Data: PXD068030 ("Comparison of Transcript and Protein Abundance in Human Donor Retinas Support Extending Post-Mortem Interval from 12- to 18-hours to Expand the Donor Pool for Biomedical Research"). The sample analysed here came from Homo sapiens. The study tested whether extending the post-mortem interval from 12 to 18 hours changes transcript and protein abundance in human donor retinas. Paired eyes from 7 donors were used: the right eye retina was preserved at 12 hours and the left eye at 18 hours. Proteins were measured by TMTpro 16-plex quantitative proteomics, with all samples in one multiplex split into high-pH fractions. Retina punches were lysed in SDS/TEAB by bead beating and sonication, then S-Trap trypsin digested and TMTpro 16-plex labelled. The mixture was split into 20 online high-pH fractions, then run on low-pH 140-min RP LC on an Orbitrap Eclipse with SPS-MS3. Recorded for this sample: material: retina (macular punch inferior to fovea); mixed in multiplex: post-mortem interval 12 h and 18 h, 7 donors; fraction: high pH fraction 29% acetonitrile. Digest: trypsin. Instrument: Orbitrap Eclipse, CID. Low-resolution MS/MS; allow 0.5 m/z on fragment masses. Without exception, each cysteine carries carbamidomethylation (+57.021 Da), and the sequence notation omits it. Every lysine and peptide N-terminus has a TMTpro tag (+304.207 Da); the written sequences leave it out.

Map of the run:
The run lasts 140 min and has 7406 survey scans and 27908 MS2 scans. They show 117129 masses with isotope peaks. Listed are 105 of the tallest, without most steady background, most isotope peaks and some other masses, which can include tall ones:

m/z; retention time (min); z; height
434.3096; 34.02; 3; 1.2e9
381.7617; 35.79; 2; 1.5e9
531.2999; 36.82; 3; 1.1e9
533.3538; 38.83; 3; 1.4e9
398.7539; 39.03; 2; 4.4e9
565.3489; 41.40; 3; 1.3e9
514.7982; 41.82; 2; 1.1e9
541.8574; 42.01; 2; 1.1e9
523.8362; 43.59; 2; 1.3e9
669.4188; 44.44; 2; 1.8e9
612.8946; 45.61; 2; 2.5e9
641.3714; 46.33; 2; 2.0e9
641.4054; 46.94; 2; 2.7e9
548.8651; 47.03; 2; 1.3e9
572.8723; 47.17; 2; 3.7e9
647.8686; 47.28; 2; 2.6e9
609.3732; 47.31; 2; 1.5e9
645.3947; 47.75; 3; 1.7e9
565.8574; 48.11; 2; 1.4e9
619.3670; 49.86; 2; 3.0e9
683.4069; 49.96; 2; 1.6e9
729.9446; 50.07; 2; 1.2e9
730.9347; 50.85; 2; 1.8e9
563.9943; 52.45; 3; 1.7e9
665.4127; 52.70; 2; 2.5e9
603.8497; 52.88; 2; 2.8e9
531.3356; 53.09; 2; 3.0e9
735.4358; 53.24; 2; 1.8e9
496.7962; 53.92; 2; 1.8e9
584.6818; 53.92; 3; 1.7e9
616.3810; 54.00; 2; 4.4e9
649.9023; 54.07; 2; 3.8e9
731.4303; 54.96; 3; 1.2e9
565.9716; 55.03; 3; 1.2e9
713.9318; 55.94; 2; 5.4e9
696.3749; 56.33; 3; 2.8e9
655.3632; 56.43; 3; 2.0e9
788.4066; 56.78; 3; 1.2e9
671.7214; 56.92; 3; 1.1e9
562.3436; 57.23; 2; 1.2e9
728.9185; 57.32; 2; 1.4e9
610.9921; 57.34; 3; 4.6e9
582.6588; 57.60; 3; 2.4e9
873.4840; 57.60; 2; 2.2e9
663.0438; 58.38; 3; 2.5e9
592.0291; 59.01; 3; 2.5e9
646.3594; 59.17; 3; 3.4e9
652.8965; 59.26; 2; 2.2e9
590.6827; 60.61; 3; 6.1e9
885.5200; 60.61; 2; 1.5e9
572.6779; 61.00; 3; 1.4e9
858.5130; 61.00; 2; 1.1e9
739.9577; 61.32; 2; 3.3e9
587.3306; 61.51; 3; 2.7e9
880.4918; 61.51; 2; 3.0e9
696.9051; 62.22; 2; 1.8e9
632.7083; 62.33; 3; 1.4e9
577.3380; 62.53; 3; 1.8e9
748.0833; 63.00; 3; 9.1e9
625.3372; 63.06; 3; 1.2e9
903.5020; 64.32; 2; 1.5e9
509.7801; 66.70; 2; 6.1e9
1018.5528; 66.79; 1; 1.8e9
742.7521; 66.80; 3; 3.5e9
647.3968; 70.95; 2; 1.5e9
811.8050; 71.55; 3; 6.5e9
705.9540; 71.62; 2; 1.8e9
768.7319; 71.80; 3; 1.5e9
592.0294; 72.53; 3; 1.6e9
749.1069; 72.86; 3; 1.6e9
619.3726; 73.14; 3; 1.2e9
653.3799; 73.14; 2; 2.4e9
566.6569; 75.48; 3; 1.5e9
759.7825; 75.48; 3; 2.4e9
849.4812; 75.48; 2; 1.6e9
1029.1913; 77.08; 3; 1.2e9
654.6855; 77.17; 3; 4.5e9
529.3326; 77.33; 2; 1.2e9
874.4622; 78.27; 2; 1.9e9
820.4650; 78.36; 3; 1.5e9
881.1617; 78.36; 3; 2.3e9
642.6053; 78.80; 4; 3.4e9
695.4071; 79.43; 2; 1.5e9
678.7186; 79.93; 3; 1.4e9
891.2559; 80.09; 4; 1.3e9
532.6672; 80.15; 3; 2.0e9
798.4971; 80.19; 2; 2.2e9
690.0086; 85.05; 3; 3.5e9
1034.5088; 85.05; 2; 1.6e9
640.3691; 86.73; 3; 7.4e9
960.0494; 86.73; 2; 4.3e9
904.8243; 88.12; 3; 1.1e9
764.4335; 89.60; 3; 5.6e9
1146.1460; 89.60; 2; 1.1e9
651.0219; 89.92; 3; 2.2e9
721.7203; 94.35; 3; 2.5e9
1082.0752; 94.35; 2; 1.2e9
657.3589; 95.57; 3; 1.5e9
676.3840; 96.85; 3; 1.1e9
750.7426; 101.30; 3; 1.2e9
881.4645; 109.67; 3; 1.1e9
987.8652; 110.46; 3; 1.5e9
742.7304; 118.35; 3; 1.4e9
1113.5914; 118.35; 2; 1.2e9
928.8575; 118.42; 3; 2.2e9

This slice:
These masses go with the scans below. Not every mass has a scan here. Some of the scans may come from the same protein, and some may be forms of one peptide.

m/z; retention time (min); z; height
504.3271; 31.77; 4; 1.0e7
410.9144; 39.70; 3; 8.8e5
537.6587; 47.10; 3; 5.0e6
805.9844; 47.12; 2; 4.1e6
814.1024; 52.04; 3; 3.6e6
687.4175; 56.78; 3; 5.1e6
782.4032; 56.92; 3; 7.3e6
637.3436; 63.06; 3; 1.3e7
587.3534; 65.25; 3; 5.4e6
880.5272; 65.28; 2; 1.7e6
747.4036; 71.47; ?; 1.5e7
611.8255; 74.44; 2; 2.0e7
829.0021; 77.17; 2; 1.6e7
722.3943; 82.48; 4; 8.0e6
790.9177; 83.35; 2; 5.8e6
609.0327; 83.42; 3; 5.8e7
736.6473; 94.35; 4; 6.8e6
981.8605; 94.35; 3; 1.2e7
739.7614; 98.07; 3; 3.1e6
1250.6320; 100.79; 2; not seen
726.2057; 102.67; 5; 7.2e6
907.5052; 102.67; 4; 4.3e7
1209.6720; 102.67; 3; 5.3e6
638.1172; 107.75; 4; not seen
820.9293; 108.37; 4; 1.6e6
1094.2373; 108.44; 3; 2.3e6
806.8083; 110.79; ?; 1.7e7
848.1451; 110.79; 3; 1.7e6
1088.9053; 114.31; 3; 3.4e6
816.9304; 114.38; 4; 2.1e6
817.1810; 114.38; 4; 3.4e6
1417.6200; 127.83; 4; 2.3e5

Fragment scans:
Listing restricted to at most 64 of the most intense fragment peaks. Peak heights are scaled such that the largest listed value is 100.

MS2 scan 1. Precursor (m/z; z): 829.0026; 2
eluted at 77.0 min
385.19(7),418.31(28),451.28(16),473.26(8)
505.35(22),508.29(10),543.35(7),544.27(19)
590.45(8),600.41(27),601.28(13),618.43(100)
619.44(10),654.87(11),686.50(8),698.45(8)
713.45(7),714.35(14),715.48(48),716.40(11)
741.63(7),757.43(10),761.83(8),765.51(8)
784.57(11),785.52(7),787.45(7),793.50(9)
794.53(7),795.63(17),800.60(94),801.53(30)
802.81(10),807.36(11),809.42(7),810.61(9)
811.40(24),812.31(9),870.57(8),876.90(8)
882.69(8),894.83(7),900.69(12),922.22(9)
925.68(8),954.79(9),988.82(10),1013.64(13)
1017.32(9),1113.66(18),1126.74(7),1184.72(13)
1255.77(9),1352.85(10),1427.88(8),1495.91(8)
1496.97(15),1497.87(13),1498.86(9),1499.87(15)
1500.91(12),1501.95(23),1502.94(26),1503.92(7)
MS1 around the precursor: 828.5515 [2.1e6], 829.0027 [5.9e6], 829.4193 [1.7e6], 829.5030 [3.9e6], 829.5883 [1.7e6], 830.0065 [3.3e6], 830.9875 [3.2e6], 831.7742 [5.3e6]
Hits:
  PAAGSVILLENLR: 90%
From: Phosphoglycerate kinase 1 (PGK1, P00558)
Identified fragments:
| m/z | ion |
|---|---|
| 757.43 | y6 |
| 870.57 | y7 |
| 1113.66 | y10 |
| 1184.72 | y11 |
| 473.26 | b2 |
| 544.27 | b3 |
| 787.45 | b6 |
| 900.69 | b7 |
| 1013.64 | b8 |
| 1126.74 | b9 |
| 385.19 | y3-NH3 |
| 1352.85 | b11-NH3 |
| 1255.77 | y12 or b10 |

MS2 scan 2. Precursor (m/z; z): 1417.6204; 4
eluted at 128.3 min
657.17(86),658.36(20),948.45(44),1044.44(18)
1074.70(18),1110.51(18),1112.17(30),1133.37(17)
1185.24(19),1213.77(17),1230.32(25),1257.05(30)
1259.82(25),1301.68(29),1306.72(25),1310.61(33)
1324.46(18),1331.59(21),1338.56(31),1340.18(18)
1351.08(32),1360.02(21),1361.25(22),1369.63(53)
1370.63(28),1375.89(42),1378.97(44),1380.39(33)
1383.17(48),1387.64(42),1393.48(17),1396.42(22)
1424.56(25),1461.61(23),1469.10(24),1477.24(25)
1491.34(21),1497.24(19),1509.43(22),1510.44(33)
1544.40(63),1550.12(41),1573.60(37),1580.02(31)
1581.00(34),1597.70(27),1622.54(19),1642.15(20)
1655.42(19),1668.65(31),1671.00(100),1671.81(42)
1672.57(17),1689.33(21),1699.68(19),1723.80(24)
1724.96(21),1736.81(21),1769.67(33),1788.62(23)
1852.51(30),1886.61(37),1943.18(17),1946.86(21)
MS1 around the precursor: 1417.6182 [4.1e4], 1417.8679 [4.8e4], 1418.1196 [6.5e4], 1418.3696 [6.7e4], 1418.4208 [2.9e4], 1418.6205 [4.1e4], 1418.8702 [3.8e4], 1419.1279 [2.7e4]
Hits: unknown

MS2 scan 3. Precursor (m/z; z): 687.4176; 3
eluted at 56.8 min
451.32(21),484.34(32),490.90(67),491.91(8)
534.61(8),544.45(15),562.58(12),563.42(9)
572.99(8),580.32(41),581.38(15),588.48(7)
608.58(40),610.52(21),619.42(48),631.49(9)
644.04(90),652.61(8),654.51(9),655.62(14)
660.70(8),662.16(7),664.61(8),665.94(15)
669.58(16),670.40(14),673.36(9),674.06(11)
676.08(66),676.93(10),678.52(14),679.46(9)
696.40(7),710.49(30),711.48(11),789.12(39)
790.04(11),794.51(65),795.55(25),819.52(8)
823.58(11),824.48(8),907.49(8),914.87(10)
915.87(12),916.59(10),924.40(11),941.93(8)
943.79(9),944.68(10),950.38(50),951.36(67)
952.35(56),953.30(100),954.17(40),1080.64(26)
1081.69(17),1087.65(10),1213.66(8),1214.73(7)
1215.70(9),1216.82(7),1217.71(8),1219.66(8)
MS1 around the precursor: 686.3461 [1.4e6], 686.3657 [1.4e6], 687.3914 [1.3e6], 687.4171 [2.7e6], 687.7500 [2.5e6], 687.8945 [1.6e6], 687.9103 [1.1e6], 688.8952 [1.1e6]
Hits:
  KGADSGLLPEPVIR: 99%
From: Ankyrin-2 (ANK2, Q01484)
Identified fragments:
| m/z | ion |
|---|---|
| 484.34 | y4 |
| 710.49 | y6 |
| 823.58 | y7 |
| 1080.64 | y10 |
| 794.51 | b2 |
| 490.90 | b4 2+ |
| 534.61 | b5 2+ |
| 619.42 | b7 2+ |
| 676.08 | b8 2+ |
| 789.12 | b10 2+ |
| 943.79 | b13 2+ |
| 1219.66 | b7-H2O |
| 610.52 | b7-H2O 2+ |
| 711.48 | y6 13C |
| 795.55 | b2 13C |
| 1081.69 | y10 13C |

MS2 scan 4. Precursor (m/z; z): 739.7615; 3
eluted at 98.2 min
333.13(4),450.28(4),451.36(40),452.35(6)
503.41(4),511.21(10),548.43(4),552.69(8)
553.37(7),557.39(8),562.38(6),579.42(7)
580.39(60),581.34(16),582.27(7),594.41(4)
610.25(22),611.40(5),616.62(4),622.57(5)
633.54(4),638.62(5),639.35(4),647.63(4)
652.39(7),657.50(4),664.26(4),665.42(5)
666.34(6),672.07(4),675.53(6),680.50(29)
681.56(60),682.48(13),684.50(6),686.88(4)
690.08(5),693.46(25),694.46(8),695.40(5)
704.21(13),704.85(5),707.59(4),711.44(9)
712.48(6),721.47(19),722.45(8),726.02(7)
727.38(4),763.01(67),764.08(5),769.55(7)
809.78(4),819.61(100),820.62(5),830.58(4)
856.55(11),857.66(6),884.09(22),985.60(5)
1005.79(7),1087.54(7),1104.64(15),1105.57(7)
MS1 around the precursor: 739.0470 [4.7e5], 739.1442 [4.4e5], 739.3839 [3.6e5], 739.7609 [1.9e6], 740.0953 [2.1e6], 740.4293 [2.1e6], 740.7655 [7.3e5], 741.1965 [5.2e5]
Hits:
  YLVPDLVQEYIEK: 99%
From: Nicotinamide/nicotinic acid mononucleotide adenylyltransferase 1 (NMNAT1, Q9HAN9)
Identified fragments:
| m/z | ion |
|---|---|
| 451.36 | y1 |
| 580.39 | y2 |
| 693.46 | y3 |
| 856.55 | y4 |
| 985.60 | y5 |
| 557.39 | y6 2+ |
| 769.55 | y10 2+ |
| 680.50 | b3 |
| 1104.64 | b7 |
| 681.56 | b9 2+ |
| 763.01 | b10 2+ |
| 819.61 | b11 2+ |
| 884.09 | b12 2+ |
| 562.38 | y2-H2O |
| 452.35 | y1 13C |
| 694.46 | y3 13C |
| 857.66 | y4 13C |
| 1105.57 | b7 13C |

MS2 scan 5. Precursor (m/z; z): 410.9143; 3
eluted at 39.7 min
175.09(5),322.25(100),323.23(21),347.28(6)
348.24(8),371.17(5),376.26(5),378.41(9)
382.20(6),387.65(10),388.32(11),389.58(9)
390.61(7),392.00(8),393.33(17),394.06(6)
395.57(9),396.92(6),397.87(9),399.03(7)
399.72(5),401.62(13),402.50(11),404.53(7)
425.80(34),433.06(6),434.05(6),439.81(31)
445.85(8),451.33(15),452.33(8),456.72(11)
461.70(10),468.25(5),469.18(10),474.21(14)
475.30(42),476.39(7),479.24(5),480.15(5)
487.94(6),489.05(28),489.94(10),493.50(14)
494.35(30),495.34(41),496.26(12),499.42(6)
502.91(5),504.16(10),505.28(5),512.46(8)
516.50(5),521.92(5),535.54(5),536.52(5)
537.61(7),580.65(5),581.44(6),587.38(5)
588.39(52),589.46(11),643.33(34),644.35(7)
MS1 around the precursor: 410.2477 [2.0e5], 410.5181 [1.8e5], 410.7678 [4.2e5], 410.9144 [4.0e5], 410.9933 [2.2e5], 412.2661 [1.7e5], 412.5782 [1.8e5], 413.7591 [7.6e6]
Hits:
  GLIPAYHR: 75%
  other: 25%
From: Nicotinamide/nicotinic acid mononucleotide adenylyltransferase 1 (NMNAT1, Q9HAN9), if the peptide is right
Identified fragments:
| m/z | ion |
|---|---|
| 175.09 | y1 |
| 643.33 | y5 |
| 322.25 | y5 2+ |
| 588.39 | b3 |
| 451.33 | b6-H2O 2+ |
| 475.30 | y3 or b2 |
| 589.46 | b3 13C |
| 644.35 | y5 13C |

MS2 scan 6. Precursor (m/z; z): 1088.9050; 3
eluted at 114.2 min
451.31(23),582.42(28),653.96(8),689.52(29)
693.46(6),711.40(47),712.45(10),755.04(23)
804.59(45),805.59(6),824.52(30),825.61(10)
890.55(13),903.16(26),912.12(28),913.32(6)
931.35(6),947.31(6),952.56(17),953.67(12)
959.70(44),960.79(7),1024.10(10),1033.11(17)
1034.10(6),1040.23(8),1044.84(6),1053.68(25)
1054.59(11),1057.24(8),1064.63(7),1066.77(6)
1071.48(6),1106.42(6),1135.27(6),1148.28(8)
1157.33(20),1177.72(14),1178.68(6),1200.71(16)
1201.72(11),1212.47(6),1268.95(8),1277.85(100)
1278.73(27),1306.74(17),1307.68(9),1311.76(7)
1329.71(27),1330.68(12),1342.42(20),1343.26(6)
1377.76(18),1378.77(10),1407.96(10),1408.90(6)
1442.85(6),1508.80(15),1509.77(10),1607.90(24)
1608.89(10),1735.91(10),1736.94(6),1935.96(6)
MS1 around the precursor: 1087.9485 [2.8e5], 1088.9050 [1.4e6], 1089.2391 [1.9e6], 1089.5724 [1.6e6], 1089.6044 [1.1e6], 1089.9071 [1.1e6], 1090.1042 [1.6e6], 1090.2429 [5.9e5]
Hits:
  TENQISSLEAMVQSIEFTQIEMK: 99%
From: Charged multivesicular body protein 6 (CHMP6, Q96FZ7)
Identified fragments:
| m/z | ion |
|---|---|
| 451.31 | y1 |
| 582.42 | y2 |
| 711.40 | y3 |
| 824.52 | y4 |
| 952.56 | y5 |
| 1053.68 | y6 |
| 1200.71 | y7 |
| 1329.71 | y8 |
| 1442.85 | y9 |
| 1044.84 | y15 2+ |
| 890.55 | b5 |
| 1064.63 | b7 |
| 1177.72 | b8 |
| 1306.74 | b9 |
| 653.96 | b9 2+ |
| 1377.76 | b10 |
| 689.52 | b10 2+ |
| 1508.80 | b11 |
| 755.04 | b11 2+ |
| 1607.90 | b12 |
| 804.59 | b12 2+ |
| 1735.91 | b13 |
| 912.12 | b14 2+ |
| 1935.96 | b15 |
| 1033.11 | b16 2+ |
| 1157.33 | b18 2+ |
| 1277.85 | b20 2+ |
| 1342.42 | b21 2+ |
| 1407.96 | b22 2+ |
| 693.46 | y3-H2O |
| 1311.76 | y8-H2O |
| 903.16 | b14-H2O 2+ |
| 959.70 | b15-H2O 2+ |
| 1024.10 | b16-H2O 2+ |
| 1148.28 | b18-H2O 2+ |
| 712.45 | y3 13C |
| 825.61 | y4 13C |
| 953.67 | y5 13C |
| 1054.59 | y6 13C |
| 1178.68 | b8 13C |
| 1201.72 | y7 13C |
| 1307.68 | b9 13C |
| 1330.68 | y8 13C |
| 1378.77 | b10 13C |
| 1509.77 | b11 13C |
| 1608.89 | b12 13C |
| 1736.94 | b13 13C |

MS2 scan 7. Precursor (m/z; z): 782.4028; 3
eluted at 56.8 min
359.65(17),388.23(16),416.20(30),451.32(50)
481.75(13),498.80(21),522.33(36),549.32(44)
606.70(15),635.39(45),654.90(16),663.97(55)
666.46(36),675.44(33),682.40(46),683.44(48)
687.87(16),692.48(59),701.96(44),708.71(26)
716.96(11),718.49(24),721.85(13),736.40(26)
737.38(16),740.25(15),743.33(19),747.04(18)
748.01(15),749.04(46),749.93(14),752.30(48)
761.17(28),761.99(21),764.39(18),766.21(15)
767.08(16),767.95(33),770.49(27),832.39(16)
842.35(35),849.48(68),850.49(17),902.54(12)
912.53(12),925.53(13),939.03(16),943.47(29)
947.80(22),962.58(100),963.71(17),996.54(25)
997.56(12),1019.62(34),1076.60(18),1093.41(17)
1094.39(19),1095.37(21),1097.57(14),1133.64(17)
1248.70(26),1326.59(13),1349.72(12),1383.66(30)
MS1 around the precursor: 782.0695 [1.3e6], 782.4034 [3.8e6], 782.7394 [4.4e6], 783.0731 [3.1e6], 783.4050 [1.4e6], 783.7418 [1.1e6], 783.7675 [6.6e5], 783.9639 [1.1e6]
Hits:
  GCITIIGGGDT[-18.0106]ATCCAK: 60%
  GCITIIGGGDTAT[-18.0106]CCAK: 20%
  other: 20%
From: Phosphoglycerate kinase 1 (PGK1, P00558), if the peptide is right
Identified fragments for the first candidate:
| m/z | ion |
|---|---|
| 451.32 | y1 |
| 682.40 | y3 |
| 842.35 | y4 |
| 943.47 | y5 |
| 1097.57 | y7 |
| 549.32 | y7 2+ |
| 606.70 | y8 2+ |
| 1326.59 | y10 |
| 663.97 | y10 2+ |
| 1383.66 | y11 |
| 692.48 | y11 2+ |
| 749.04 | y12 2+ |
| 736.40 | b4 |
| 849.48 | b5 |
| 962.58 | b6 |
| 1019.62 | b7 |
| 1076.60 | b8 |
| 1133.64 | b9 |
| 1248.70 | b10 |
| 666.46 | b11 2+ |
| 701.96 | b12 2+ |
| 752.30 | b13 2+ |
| 832.39 | b14 2+ |
| 996.54 | y6-H2O |
| 718.49 | b4-H2O |
| 939.03 | b16-H2O 2+ |
| 522.33 | y2 or b2 |
| 635.39 | b3 or y9 2+ |
| 912.53 | y15 2+ or b15 2+ |
| 737.38 | b4 13C |
| 850.49 | b5 13C |
| 963.71 | b6 13C |
| 997.56 | y6-H2O 13C |

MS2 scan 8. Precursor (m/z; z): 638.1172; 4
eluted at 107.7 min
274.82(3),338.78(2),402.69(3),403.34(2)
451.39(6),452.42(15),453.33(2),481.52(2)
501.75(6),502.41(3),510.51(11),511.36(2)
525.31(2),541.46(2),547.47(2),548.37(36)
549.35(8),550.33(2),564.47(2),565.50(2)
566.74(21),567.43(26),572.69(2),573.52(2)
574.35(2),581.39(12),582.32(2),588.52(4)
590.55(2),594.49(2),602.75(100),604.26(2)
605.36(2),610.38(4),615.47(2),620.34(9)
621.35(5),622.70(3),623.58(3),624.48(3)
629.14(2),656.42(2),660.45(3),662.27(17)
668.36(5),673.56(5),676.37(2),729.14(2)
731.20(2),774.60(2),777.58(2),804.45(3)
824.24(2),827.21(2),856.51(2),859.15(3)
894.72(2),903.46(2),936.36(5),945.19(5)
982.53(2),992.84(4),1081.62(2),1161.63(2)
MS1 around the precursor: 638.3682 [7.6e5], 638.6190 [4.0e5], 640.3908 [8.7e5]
Hits:
  WNAQVVEITEELATLPK: 99%
From: Cytoplasmic dynein 2 heavy chain 1 (DYNC2H1, Q8NCM8)
Identified fragments:
| m/z | ion |
|---|---|
| 451.39 | y1 |
| 548.37 | y2 |
| 274.82 | y2 2+ |
| 602.75 | y8 2+ |
| 824.24 | y12 2+ |
| 605.36 | b2 |
| 804.45 | b4 |
| 452.42 | b5 2+ |
| 566.74 | b7 2+ |
| 673.56 | b9 2+ |
| 859.15 | b12 2+ |
| 945.19 | b14 2+ |
| 549.35 | y2 13C |

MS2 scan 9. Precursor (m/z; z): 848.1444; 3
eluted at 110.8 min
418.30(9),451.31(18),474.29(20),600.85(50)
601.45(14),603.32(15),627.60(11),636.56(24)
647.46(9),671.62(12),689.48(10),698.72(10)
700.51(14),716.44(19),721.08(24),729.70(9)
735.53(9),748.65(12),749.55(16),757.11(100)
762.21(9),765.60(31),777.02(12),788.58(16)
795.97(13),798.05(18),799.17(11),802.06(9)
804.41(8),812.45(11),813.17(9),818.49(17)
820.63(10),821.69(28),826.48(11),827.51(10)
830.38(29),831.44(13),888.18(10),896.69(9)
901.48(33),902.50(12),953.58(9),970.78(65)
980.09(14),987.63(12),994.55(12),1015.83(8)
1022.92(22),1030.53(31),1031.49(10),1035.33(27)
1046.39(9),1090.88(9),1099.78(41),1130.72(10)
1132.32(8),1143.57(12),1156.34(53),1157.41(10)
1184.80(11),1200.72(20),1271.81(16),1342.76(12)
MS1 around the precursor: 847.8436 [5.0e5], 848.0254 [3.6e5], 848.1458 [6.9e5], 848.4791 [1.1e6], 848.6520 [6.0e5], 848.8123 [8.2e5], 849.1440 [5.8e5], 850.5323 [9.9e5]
Hits:
  IVGTLQANVAQLEGQLEELGR: 99%
From: Ankyrin repeat domain-containing protein 24 (ANKRD24, Q8TF21)
Identified fragments:
| m/z | ion |
|---|---|
| 474.29 | y4 |
| 603.32 | y5 |
| 716.44 | y6 |
| 901.48 | y8 |
| 451.31 | y8 2+ |
| 1030.53 | y9 |
| 1143.57 | y10 |
| 1342.76 | y12 |
| 418.30 | b1 |
| 788.58 | b5 |
| 987.63 | b7 |
| 1200.72 | b9 |
| 600.85 | b9 2+ |
| 1271.81 | b10 |
| 700.51 | b11 2+ |
| 757.11 | b12 2+ |
| 821.69 | b13 2+ |
| 970.78 | b16 2+ |
| 1035.33 | b17 2+ |
| 1099.78 | b18 2+ |
| 1156.34 | b19 2+ |
| 1184.80 | b20 2+ |
| 826.48 | y7-H2O |
| 812.45 | b13-H2O 2+ |
| 647.46 | a4 |
| 636.56 | b10 2+ or y11 2+ |
| 902.50 | y8 13C |
| 1031.49 | y9 13C |

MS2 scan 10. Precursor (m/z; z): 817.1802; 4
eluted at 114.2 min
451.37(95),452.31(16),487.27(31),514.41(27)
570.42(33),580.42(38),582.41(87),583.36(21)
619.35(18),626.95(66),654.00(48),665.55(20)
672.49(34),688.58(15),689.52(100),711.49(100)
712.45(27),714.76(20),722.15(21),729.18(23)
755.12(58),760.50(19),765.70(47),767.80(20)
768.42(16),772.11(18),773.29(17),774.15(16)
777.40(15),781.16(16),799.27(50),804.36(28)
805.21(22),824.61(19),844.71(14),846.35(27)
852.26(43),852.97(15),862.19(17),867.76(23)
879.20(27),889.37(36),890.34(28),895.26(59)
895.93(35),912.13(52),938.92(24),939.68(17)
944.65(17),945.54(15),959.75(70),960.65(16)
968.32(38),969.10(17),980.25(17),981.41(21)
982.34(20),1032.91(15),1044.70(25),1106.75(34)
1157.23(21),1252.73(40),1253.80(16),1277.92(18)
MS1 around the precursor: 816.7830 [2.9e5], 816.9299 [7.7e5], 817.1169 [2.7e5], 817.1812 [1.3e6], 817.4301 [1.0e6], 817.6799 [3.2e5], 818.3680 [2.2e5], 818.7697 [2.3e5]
Hits:
  TENQISSLEAMVQSIEFTQIEMK picked at isotope +1: 98%
From: Charged multivesicular body protein 6 (CHMP6, Q96FZ7)
Identified fragments:
| m/z | ion |
|---|---|
| 451.37 | y1 |
| 582.41 | y2 |
| 711.49 | y3 |
| 824.61 | y4 |
| 665.55 | y8 2+ |
| 722.15 | y9 2+ |
| 765.70 | y10 2+ |
| 879.20 | y12 2+ |
| 944.65 | y13 2+ |
| 980.25 | y14 2+ |
| 1044.70 | y15 2+ |
| 777.40 | b4 |
| 755.12 | b11 2+ |
| 804.36 | b12 2+ |
| 912.13 | b14 2+ |
| 968.32 | b15 2+ |
| 1106.75 | b17 2+ |
| 1157.23 | b18 2+ |
| 1277.92 | b20 2+ |
| 760.50 | b4-NH3 |
| 959.75 | b15-H2O 2+ |
| 452.31 | y1 13C |
| 583.36 | y2 13C |
| 712.45 | y3 13C |

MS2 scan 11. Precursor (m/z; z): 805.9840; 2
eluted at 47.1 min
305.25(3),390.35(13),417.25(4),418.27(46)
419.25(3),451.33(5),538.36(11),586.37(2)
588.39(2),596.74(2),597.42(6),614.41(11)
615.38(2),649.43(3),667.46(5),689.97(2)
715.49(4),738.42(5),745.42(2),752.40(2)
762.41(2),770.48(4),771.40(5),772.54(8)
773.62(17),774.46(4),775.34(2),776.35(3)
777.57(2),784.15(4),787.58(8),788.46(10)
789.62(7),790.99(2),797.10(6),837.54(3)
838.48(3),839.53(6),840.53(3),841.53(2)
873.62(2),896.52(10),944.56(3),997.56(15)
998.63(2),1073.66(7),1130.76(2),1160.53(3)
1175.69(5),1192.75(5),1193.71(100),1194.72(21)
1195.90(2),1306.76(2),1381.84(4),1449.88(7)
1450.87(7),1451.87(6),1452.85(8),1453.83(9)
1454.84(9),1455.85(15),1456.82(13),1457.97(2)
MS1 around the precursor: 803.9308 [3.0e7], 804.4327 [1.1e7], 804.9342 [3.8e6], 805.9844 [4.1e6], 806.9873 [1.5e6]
Hits:
  LPVTGTAESK: 99%
From: Ankyrin-2 (ANK2, Q01484)
Identified fragments:
| m/z | ion |
|---|---|
| 451.33 | y1 |
| 538.36 | y2 |
| 667.46 | y3 |
| 738.42 | y4 |
| 839.53 | y5 |
| 896.52 | y6 |
| 997.56 | y7 |
| 1193.71 | y9 |
| 418.27 | b1 |
| 614.41 | b3 |
| 715.49 | b4 |
| 772.54 | b5 |
| 873.62 | b6 |
| 944.56 | b7 |
| 1073.66 | b8 |
| 1160.53 | b9 |
| 649.43 | y3-H2O |
| 1175.69 | y9-H2O |
| 390.35 | a1 |
| 586.37 | a3 |
| 797.10 | precursor-H2O 2+ |
| 419.25 | b1 13C |
| 615.38 | b3 13C |
| 840.53 | y5 13C |
| 998.63 | y7 13C |
| 1194.72 | y9 13C |

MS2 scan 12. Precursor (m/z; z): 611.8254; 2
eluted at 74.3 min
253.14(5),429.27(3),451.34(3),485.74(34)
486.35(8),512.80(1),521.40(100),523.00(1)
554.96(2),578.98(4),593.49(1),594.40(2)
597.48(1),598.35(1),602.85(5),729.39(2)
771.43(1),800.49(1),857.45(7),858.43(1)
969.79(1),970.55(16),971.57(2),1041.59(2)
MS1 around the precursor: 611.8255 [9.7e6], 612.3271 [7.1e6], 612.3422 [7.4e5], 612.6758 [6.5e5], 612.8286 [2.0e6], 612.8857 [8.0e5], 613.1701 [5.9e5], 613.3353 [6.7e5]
Hits:
  FYNAGLAY: 90%
From: Retinol dehydrogenase 11 (RDH11, Q8TC12)
Identified fragments:
| m/z | ion |
|---|---|
| 253.14 | y2 |
| 729.39 | b3 |
| 800.49 | b4 |
| 857.45 | b5 |
| 970.55 | b6 |
| 1041.59 | b7 |
| 602.85 | precursor-H2O 2+ |
| 858.43 | b5 13C |
| 971.57 | b6 13C |

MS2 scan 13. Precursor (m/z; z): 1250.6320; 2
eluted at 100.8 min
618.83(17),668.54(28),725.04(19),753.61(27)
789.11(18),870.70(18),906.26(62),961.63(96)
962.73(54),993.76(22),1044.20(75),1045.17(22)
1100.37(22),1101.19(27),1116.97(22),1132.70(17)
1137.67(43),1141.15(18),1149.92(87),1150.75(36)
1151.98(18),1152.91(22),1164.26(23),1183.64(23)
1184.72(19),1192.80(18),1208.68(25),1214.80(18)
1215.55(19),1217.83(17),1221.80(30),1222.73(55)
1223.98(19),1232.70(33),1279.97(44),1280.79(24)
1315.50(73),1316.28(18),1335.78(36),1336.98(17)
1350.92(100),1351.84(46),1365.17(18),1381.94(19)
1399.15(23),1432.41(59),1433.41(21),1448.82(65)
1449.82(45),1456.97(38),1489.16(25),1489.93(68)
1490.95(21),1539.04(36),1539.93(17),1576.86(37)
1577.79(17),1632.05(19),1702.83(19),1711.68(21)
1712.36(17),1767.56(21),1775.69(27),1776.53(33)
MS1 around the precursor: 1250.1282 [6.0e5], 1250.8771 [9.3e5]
Hits:
  RLHIGEGPYECSECGK: 35%
  other: 65%
From: Zinc finger protein 256 (ZNF256, Q9Y2P7), if the peptide is right
Identified fragments:
| m/z | ion |
|---|---|
| 668.54 | y3 |
| 1456.97 | b10 |
| 993.76 | b6-NH3 |

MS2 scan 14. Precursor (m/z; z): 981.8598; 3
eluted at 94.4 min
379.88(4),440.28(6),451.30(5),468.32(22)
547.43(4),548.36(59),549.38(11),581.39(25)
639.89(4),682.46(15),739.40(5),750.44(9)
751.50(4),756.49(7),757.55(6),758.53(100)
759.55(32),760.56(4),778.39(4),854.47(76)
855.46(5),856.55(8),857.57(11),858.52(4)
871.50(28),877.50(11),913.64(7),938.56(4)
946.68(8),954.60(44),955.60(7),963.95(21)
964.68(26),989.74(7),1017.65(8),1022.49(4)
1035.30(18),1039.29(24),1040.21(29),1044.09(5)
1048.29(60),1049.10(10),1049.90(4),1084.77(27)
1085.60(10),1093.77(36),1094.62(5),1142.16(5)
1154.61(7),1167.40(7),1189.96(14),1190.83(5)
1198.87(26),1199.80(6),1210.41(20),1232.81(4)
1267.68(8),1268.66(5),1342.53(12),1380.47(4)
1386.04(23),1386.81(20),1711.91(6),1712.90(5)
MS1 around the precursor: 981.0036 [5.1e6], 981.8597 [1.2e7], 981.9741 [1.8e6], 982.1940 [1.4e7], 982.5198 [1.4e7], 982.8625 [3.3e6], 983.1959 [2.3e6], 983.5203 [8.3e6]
Hits:
  DSTGLVNYLTDDLNTCVPLPK: 99%
From: Ankyrin-2 (ANK2, Q01484)
Identified fragments:
| m/z | ion |
|---|---|
| 451.30 | y1 |
| 548.36 | y2 |
| 758.53 | y4 |
| 379.88 | y4 2+ |
| 857.57 | y5 |
| 1017.65 | y6 |
| 1232.81 | y8 |
| 778.39 | b5 |
| 877.50 | b6 |
| 1154.61 | b8 |
| 1267.68 | b9 |
| 1711.91 | b13 |
| 856.55 | b13 2+ |
| 913.64 | b14 2+ |
| 963.95 | b15 2+ |
| 1044.09 | b16 2+ |
| 1093.77 | b17 2+ |
| 1142.16 | b18 2+ |
| 1198.87 | b19 2+ |
| 1210.41 | y19-H2O 2+ |
| 1035.30 | b16-H2O 2+ |
| 1084.77 | b17-H2O 2+ |
| 750.44 | a5 |
| 549.38 | y2 13C |
| 759.55 | y4 13C |
| 858.52 | y5 13C |
| 1268.66 | b9 13C |
| 1712.90 | b13 13C |

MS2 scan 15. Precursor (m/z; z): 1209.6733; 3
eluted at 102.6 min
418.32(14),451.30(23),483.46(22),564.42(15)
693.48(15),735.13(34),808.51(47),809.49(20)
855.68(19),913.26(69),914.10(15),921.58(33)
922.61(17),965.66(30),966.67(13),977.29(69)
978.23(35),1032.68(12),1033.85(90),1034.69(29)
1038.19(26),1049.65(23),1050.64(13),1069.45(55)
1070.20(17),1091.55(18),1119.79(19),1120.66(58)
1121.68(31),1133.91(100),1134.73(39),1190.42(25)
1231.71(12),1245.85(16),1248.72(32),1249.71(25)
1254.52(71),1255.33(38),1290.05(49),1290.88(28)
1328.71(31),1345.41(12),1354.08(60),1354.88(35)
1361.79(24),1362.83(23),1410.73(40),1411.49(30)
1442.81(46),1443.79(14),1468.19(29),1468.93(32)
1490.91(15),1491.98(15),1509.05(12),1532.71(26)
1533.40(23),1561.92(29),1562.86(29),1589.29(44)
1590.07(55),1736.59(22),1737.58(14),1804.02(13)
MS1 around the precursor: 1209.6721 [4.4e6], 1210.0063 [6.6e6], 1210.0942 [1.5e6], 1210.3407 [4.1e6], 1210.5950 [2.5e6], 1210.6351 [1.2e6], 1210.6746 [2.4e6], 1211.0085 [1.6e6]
Hits:
  KLDGETTDLQDQIAELQAQIDELK: 99%
From: Myosin-10 (MYH10, P35580)
Identified fragments:
| m/z | ion |
|---|---|
| 451.30 | y1 |
| 564.42 | y2 |
| 693.48 | y3 |
| 808.51 | y4 |
| 921.58 | y5 |
| 1049.65 | y6 |
| 1120.66 | y7 |
| 1248.72 | y8 |
| 1361.79 | y9 |
| 1490.91 | y10 |
| 1561.92 | y11 |
| 965.66 | b3 |
| 483.46 | b3 2+ |
| 1468.93 | b8 |
| 735.13 | b8 2+ |
| 855.68 | b10 2+ |
| 913.26 | b11 2+ |
| 977.29 | b12 2+ |
| 1033.85 | b13 2+ |
| 1069.45 | b14 2+ |
| 1133.91 | b15 2+ |
| 1190.42 | b16 2+ |
| 1254.52 | b17 2+ |
| 1290.05 | b18 2+ |
| 1354.08 | b19 2+ |
| 1410.73 | b20 2+ |
| 1468.19 | b21 2+ |
| 1532.71 | b22 2+ |
| 1589.29 | b23 2+ |
| 1032.68 | y6-NH3 |
| 1231.71 | y8-NH3 |
| 809.49 | y4 13C |
| 922.61 | y5 13C |
| 966.67 | b3 13C |
| 1050.64 | y6 13C |
| 1121.68 | y7 13C |
| 1249.71 | y8 13C |
| 1362.83 | y9 13C |
| 1491.98 | y10 13C |
| 1562.86 | y11 13C |

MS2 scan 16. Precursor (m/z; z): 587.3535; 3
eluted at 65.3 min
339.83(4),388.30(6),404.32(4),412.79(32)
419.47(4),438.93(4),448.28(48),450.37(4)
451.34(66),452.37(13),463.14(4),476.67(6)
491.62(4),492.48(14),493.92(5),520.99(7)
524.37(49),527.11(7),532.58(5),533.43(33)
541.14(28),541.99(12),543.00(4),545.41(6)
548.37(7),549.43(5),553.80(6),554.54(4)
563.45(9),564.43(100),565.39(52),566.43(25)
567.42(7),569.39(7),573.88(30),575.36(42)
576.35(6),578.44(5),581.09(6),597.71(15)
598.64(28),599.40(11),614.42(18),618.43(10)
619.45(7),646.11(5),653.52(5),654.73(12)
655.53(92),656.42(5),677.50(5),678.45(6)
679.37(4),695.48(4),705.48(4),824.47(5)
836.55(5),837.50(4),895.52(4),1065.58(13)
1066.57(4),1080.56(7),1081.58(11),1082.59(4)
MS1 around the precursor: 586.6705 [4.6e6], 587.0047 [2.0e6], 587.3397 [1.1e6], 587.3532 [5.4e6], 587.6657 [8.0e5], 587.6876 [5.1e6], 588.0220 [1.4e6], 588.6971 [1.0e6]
Hits:
  VYQEASTILK: 99%
From: Phospholipid-transporting ATPase IB (ATP8A2, Q9NTI2)
Identified fragments:
| m/z | ion |
|---|---|
| 451.34 | y1 |
| 564.43 | y2 |
| 1065.58 | y7 |
| 533.43 | y7 2+ |
| 597.71 | y8 2+ |
| 404.32 | b1 |
| 695.48 | b3 |
| 824.47 | b4 |
| 412.79 | b4 2+ |
| 895.52 | b5 |
| 448.28 | b5 2+ |
| 598.64 | b8 2+ |
| 655.53 | b9 2+ |
| 452.37 | y1 13C |

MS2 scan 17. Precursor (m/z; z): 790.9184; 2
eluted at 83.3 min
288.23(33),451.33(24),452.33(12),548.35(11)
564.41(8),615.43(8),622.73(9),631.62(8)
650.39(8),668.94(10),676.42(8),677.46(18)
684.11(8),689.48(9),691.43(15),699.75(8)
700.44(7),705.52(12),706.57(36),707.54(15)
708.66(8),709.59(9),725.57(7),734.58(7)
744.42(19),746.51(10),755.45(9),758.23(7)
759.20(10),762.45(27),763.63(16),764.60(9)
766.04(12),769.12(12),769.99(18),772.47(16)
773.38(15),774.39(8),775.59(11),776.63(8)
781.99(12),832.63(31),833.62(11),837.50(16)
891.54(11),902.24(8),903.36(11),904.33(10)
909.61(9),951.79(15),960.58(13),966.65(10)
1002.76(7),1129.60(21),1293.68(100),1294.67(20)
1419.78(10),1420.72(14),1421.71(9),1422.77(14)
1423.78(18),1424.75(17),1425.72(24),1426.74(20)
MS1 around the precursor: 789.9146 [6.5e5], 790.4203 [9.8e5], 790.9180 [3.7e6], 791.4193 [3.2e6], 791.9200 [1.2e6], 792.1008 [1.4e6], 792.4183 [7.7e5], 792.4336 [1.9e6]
Hits:
  FYEFSLSDLR: 99%
From: Cytoplasmic dynein 2 heavy chain 1 (DYNC2H1, Q8NCM8)
Identified fragments:
| m/z | ion |
|---|---|
| 288.23 | y2 |
| 837.50 | y7 |
| 966.65 | y8 |
| 1129.60 | y9 |
| 452.33 | b1 |
| 615.43 | b2 |
| 744.42 | b3 |
| 891.54 | b4 |
| 1293.68 | b8 |
| 960.58 | b5-H2O |
| 781.99 | precursor-H2O 2+ |
| 1294.67 | b8 13C |

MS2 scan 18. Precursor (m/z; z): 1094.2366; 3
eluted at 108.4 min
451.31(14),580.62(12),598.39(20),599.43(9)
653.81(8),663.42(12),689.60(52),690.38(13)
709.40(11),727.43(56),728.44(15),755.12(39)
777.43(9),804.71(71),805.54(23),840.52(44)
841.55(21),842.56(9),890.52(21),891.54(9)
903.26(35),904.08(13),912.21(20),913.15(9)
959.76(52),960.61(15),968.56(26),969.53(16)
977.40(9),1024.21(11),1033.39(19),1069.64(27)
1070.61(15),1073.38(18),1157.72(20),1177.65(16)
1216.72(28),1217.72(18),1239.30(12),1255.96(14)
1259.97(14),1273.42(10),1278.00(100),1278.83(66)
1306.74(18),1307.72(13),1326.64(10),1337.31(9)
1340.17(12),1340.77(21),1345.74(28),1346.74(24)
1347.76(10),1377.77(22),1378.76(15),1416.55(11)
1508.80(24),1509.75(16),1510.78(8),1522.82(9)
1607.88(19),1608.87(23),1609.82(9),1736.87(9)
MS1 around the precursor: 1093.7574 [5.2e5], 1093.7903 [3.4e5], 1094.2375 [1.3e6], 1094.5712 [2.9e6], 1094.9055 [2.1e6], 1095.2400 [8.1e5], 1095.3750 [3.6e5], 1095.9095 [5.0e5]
Against scan 6, the neutral mass is about 15.99 Da heavier. Recurring here: that scan's b11, b11 2+, b12, b12 2+, b14 2+, b16 2+, b20 2+ and y1. Moved by the same mass: that scan's y2 to 598.39, y3 to 727.43, y4 to 840.52, y5 to 968.56, y6 to 1069.64.
Hits:
  TENQISSLEAMVQSIEFTQIEM[+15.9949]K: 99%
From: Charged multivesicular body protein 6 (CHMP6, Q96FZ7)
Identified fragments:
| m/z | ion |
|---|---|
| 451.31 | y1 |
| 598.39 | y2 |
| 727.43 | y3 |
| 840.52 | y4 |
| 968.56 | y5 |
| 1069.64 | y6 |
| 1216.72 | y7 |
| 1345.74 | y8 |
| 777.43 | b4 |
| 890.52 | b5 |
| 1177.65 | b8 |
| 1306.74 | b9 |
| 1377.77 | b10 |
| 689.60 | b10 2+ |
| 1508.80 | b11 |
| 755.12 | b11 2+ |
| 1607.88 | b12 |
| 804.71 | b12 2+ |
| 912.21 | b14 2+ |
| 1033.39 | b16 2+ |
| 1278.00 | b20 2+ |
| 709.40 | y3-H2O |
| 903.26 | b14-H2O 2+ |
| 959.76 | b15-H2O 2+ |
| 1024.21 | b16-H2O 2+ |
| 599.43 | y2 13C |
| 728.44 | y3 13C |
| 841.55 | y4 13C |
| 891.54 | b5 13C |
| 969.53 | y5 13C |
| 1070.61 | y6 13C |
| 1217.72 | y7 13C |
| 1307.72 | b9 13C |
| 1346.74 | y8 13C |
| 1378.76 | b10 13C |
| 1509.75 | b11 13C |
| 1608.87 | b12 13C |

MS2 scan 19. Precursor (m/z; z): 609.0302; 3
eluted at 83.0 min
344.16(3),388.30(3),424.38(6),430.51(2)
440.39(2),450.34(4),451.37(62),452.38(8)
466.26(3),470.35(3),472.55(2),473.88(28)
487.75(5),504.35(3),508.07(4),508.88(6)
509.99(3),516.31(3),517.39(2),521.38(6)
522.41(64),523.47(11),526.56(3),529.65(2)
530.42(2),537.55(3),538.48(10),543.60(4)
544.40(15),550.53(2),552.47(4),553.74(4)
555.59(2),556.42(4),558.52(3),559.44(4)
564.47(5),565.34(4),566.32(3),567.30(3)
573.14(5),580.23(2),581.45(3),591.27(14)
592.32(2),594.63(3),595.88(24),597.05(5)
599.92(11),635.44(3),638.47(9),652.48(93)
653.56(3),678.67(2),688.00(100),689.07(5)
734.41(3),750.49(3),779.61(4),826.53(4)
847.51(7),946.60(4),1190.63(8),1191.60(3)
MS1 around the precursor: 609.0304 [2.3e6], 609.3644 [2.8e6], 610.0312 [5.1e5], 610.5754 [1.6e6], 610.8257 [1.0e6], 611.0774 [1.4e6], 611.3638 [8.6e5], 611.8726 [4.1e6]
Hits:
  LGQMLVEDIAK: 99%
From: Glutathione hydrolase 5 proenzyme (GGT5, P36269)
Identified fragments:
| m/z | ion |
|---|---|
| 451.37 | y1 |
| 522.41 | y2 |
| 635.44 | y3 |
| 750.49 | y4 |
| 440.39 | y5 2+ |
| 734.41 | b4 |
| 847.51 | b5 |
| 946.60 | b6 |
| 473.88 | b6 2+ |
| 538.48 | b7 2+ |
| 1190.63 | b8 |
| 595.88 | b8 2+ |
| 652.48 | b9 2+ |
| 688.00 | b10 2+ |
| 452.38 | y1 13C |
| 523.47 | y2 13C |
| 1191.60 | b8 13C |

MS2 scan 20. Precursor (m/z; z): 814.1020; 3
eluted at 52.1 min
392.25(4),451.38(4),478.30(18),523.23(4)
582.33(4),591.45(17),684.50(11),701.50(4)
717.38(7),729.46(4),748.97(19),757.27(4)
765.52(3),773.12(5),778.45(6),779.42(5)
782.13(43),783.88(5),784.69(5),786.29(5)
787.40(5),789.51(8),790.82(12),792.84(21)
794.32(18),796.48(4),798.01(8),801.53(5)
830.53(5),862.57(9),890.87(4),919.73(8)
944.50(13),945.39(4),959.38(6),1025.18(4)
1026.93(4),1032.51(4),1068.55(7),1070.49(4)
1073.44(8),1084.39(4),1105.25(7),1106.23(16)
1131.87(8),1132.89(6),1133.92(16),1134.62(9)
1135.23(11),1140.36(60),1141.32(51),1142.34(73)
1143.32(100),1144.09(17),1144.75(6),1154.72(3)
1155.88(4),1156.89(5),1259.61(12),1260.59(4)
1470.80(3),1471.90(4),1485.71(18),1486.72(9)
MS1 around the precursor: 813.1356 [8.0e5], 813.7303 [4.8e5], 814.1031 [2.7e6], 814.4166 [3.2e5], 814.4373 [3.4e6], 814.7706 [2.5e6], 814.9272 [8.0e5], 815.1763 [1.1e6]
Hits:
  SMKPEWENLNQSNVR: 99%
From: Solute carrier family 12 member 5 (SLC12A5, Q9H2X9)
Identified fragments:
| m/z | ion |
|---|---|
| 717.38 | y6 |
| 830.53 | y7 |
| 944.50 | y8 |
| 1073.44 | y9 |
| 1259.61 | y10 |
| 1485.71 | y12 |
| 1025.18 | y14 2+ |
| 392.25 | b1 |
| 523.23 | b2 |
| 478.30 | b3 2+ |
| 591.45 | b5 2+ |
| 684.50 | b6 2+ |
| 748.97 | b7 2+ |
| 862.57 | b9 2+ |
| 919.73 | b10 2+ |
| 1133.92 | b14 2+ |
| 945.39 | y8 13C |
| 1260.59 | y10 13C |
| 1486.72 | y12 13C |

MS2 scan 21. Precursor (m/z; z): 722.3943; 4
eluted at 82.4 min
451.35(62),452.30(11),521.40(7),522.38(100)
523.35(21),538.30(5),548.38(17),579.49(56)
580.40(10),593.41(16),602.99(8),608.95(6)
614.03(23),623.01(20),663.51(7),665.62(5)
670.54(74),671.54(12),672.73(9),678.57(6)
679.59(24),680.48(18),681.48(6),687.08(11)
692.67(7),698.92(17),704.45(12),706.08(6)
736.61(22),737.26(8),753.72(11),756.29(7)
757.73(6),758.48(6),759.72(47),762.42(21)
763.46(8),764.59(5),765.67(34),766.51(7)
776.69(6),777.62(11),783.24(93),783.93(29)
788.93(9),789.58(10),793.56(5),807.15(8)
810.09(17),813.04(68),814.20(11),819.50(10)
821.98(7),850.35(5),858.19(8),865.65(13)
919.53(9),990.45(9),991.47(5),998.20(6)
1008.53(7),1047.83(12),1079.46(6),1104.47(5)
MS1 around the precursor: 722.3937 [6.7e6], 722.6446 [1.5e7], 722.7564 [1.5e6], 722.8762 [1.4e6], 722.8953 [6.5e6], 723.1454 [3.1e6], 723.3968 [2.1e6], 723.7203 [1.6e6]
Hits:
  ATDAVGPQLSLANCYEVLSAAK: 99%
From: Kelch repeat and BTB domain-containing protein 11 (KBTBD11, O94819)
Identified fragments:
| m/z | ion |
|---|---|
| 451.35 | y1 |
| 522.38 | y2 |
| 593.41 | y3 |
| 680.48 | y4 |
| 793.56 | y5 |
| 765.67 | y11 2+ |
| 821.98 | y12 2+ |
| 865.65 | y13 2+ |
| 762.42 | b5 |
| 819.50 | b6 |
| 579.49 | b9 2+ |
| 679.59 | b11 2+ |
| 998.20 | b16 2+ |
| 1047.83 | b17 2+ |
| 670.54 | b11-H2O 2+ |
| 452.30 | y1 13C |
| 523.35 | y2 13C |
| 681.48 | y4 13C |
| 763.46 | b5 13C |

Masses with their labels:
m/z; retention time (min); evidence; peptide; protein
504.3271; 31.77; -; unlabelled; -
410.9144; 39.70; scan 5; GLIPAYHR (uncertain); NMNAT1, if the peptide is right
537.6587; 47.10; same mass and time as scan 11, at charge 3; LPVTGTAESK; ANK2
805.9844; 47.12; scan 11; LPVTGTAESK; ANK2
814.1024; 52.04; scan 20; SMKPEWENLNQSNVR; SLC12A5
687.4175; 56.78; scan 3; KGADSGLLPEPVIR; ANK2
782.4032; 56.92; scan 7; GCITIIGGGDT[-18.0106]ATCCAK (uncertain); PGK1, if the peptide is right
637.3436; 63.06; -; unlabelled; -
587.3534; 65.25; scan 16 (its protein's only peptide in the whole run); VYQEASTILK; ATP8A2 (rests on one peptide)
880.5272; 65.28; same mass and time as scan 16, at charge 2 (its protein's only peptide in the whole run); VYQEASTILK; ATP8A2 (rests on one peptide)
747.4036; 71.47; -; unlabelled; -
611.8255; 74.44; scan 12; FYNAGLAY; RDH11
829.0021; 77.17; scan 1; PAAGSVILLENLR; PGK1
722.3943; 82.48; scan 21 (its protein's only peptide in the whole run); ATDAVGPQLSLANCYEVLSAAK; KBTBD11 (rests on one peptide)
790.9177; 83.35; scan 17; FYEFSLSDLR; DYNC2H1
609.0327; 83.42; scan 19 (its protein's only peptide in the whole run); LGQMLVEDIAK; GGT5 (rests on one peptide)
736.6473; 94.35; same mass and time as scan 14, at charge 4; DSTGLVNYLTDDLNTCVPLPK; ANK2
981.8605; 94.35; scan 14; DSTGLVNYLTDDLNTCVPLPK; ANK2
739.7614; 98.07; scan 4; YLVPDLVQEYIEK; NMNAT1
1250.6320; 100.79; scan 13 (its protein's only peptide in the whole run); RLHIGEGPYECSECGK (only a guess); ZNF256, if the peptide is right (rests on one peptide)
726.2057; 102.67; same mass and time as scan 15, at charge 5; KLDGETTDLQDQIAELQAQIDELK; MYH10
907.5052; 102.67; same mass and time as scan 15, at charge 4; KLDGETTDLQDQIAELQAQIDELK; MYH10
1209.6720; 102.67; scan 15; KLDGETTDLQDQIAELQAQIDELK; MYH10
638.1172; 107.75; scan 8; WNAQVVEITEELATLPK; DYNC2H1
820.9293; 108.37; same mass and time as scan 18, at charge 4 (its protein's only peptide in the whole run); TENQISSLEAMVQSIEFTQIEM[+15.9949]K; CHMP6 (rests on one peptide)
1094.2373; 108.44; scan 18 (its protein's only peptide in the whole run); TENQISSLEAMVQSIEFTQIEM[+15.9949]K; CHMP6 (rests on one peptide)
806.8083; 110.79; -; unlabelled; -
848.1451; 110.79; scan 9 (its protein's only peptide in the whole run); IVGTLQANVAQLEGQLEELGR; ANKRD24 (rests on one peptide)
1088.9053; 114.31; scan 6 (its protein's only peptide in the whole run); TENQISSLEAMVQSIEFTQIEMK; CHMP6 (rests on one peptide)
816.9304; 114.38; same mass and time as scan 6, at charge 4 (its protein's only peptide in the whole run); TENQISSLEAMVQSIEFTQIEMK; CHMP6 (rests on one peptide)
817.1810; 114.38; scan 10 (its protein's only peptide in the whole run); TENQISSLEAMVQSIEFTQIEMK picked at isotope +1; CHMP6 (rests on one peptide)
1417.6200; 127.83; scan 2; unlabelled; -

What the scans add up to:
- Scans 3, 11 and 14: 3 peptides of Ankyrin-2 (ANK2, Q01484). These scans cover residues 1632-1652, 2056-2065 and 2675-2688 of its 3957 residues.
- Scans 8 and 17: 2 peptides of Cytoplasmic dynein 2 heavy chain 1 (DYNC2H1, Q8NCM8). These scans cover residues 3186-3202 and 3888-3897 of its 4307 residues.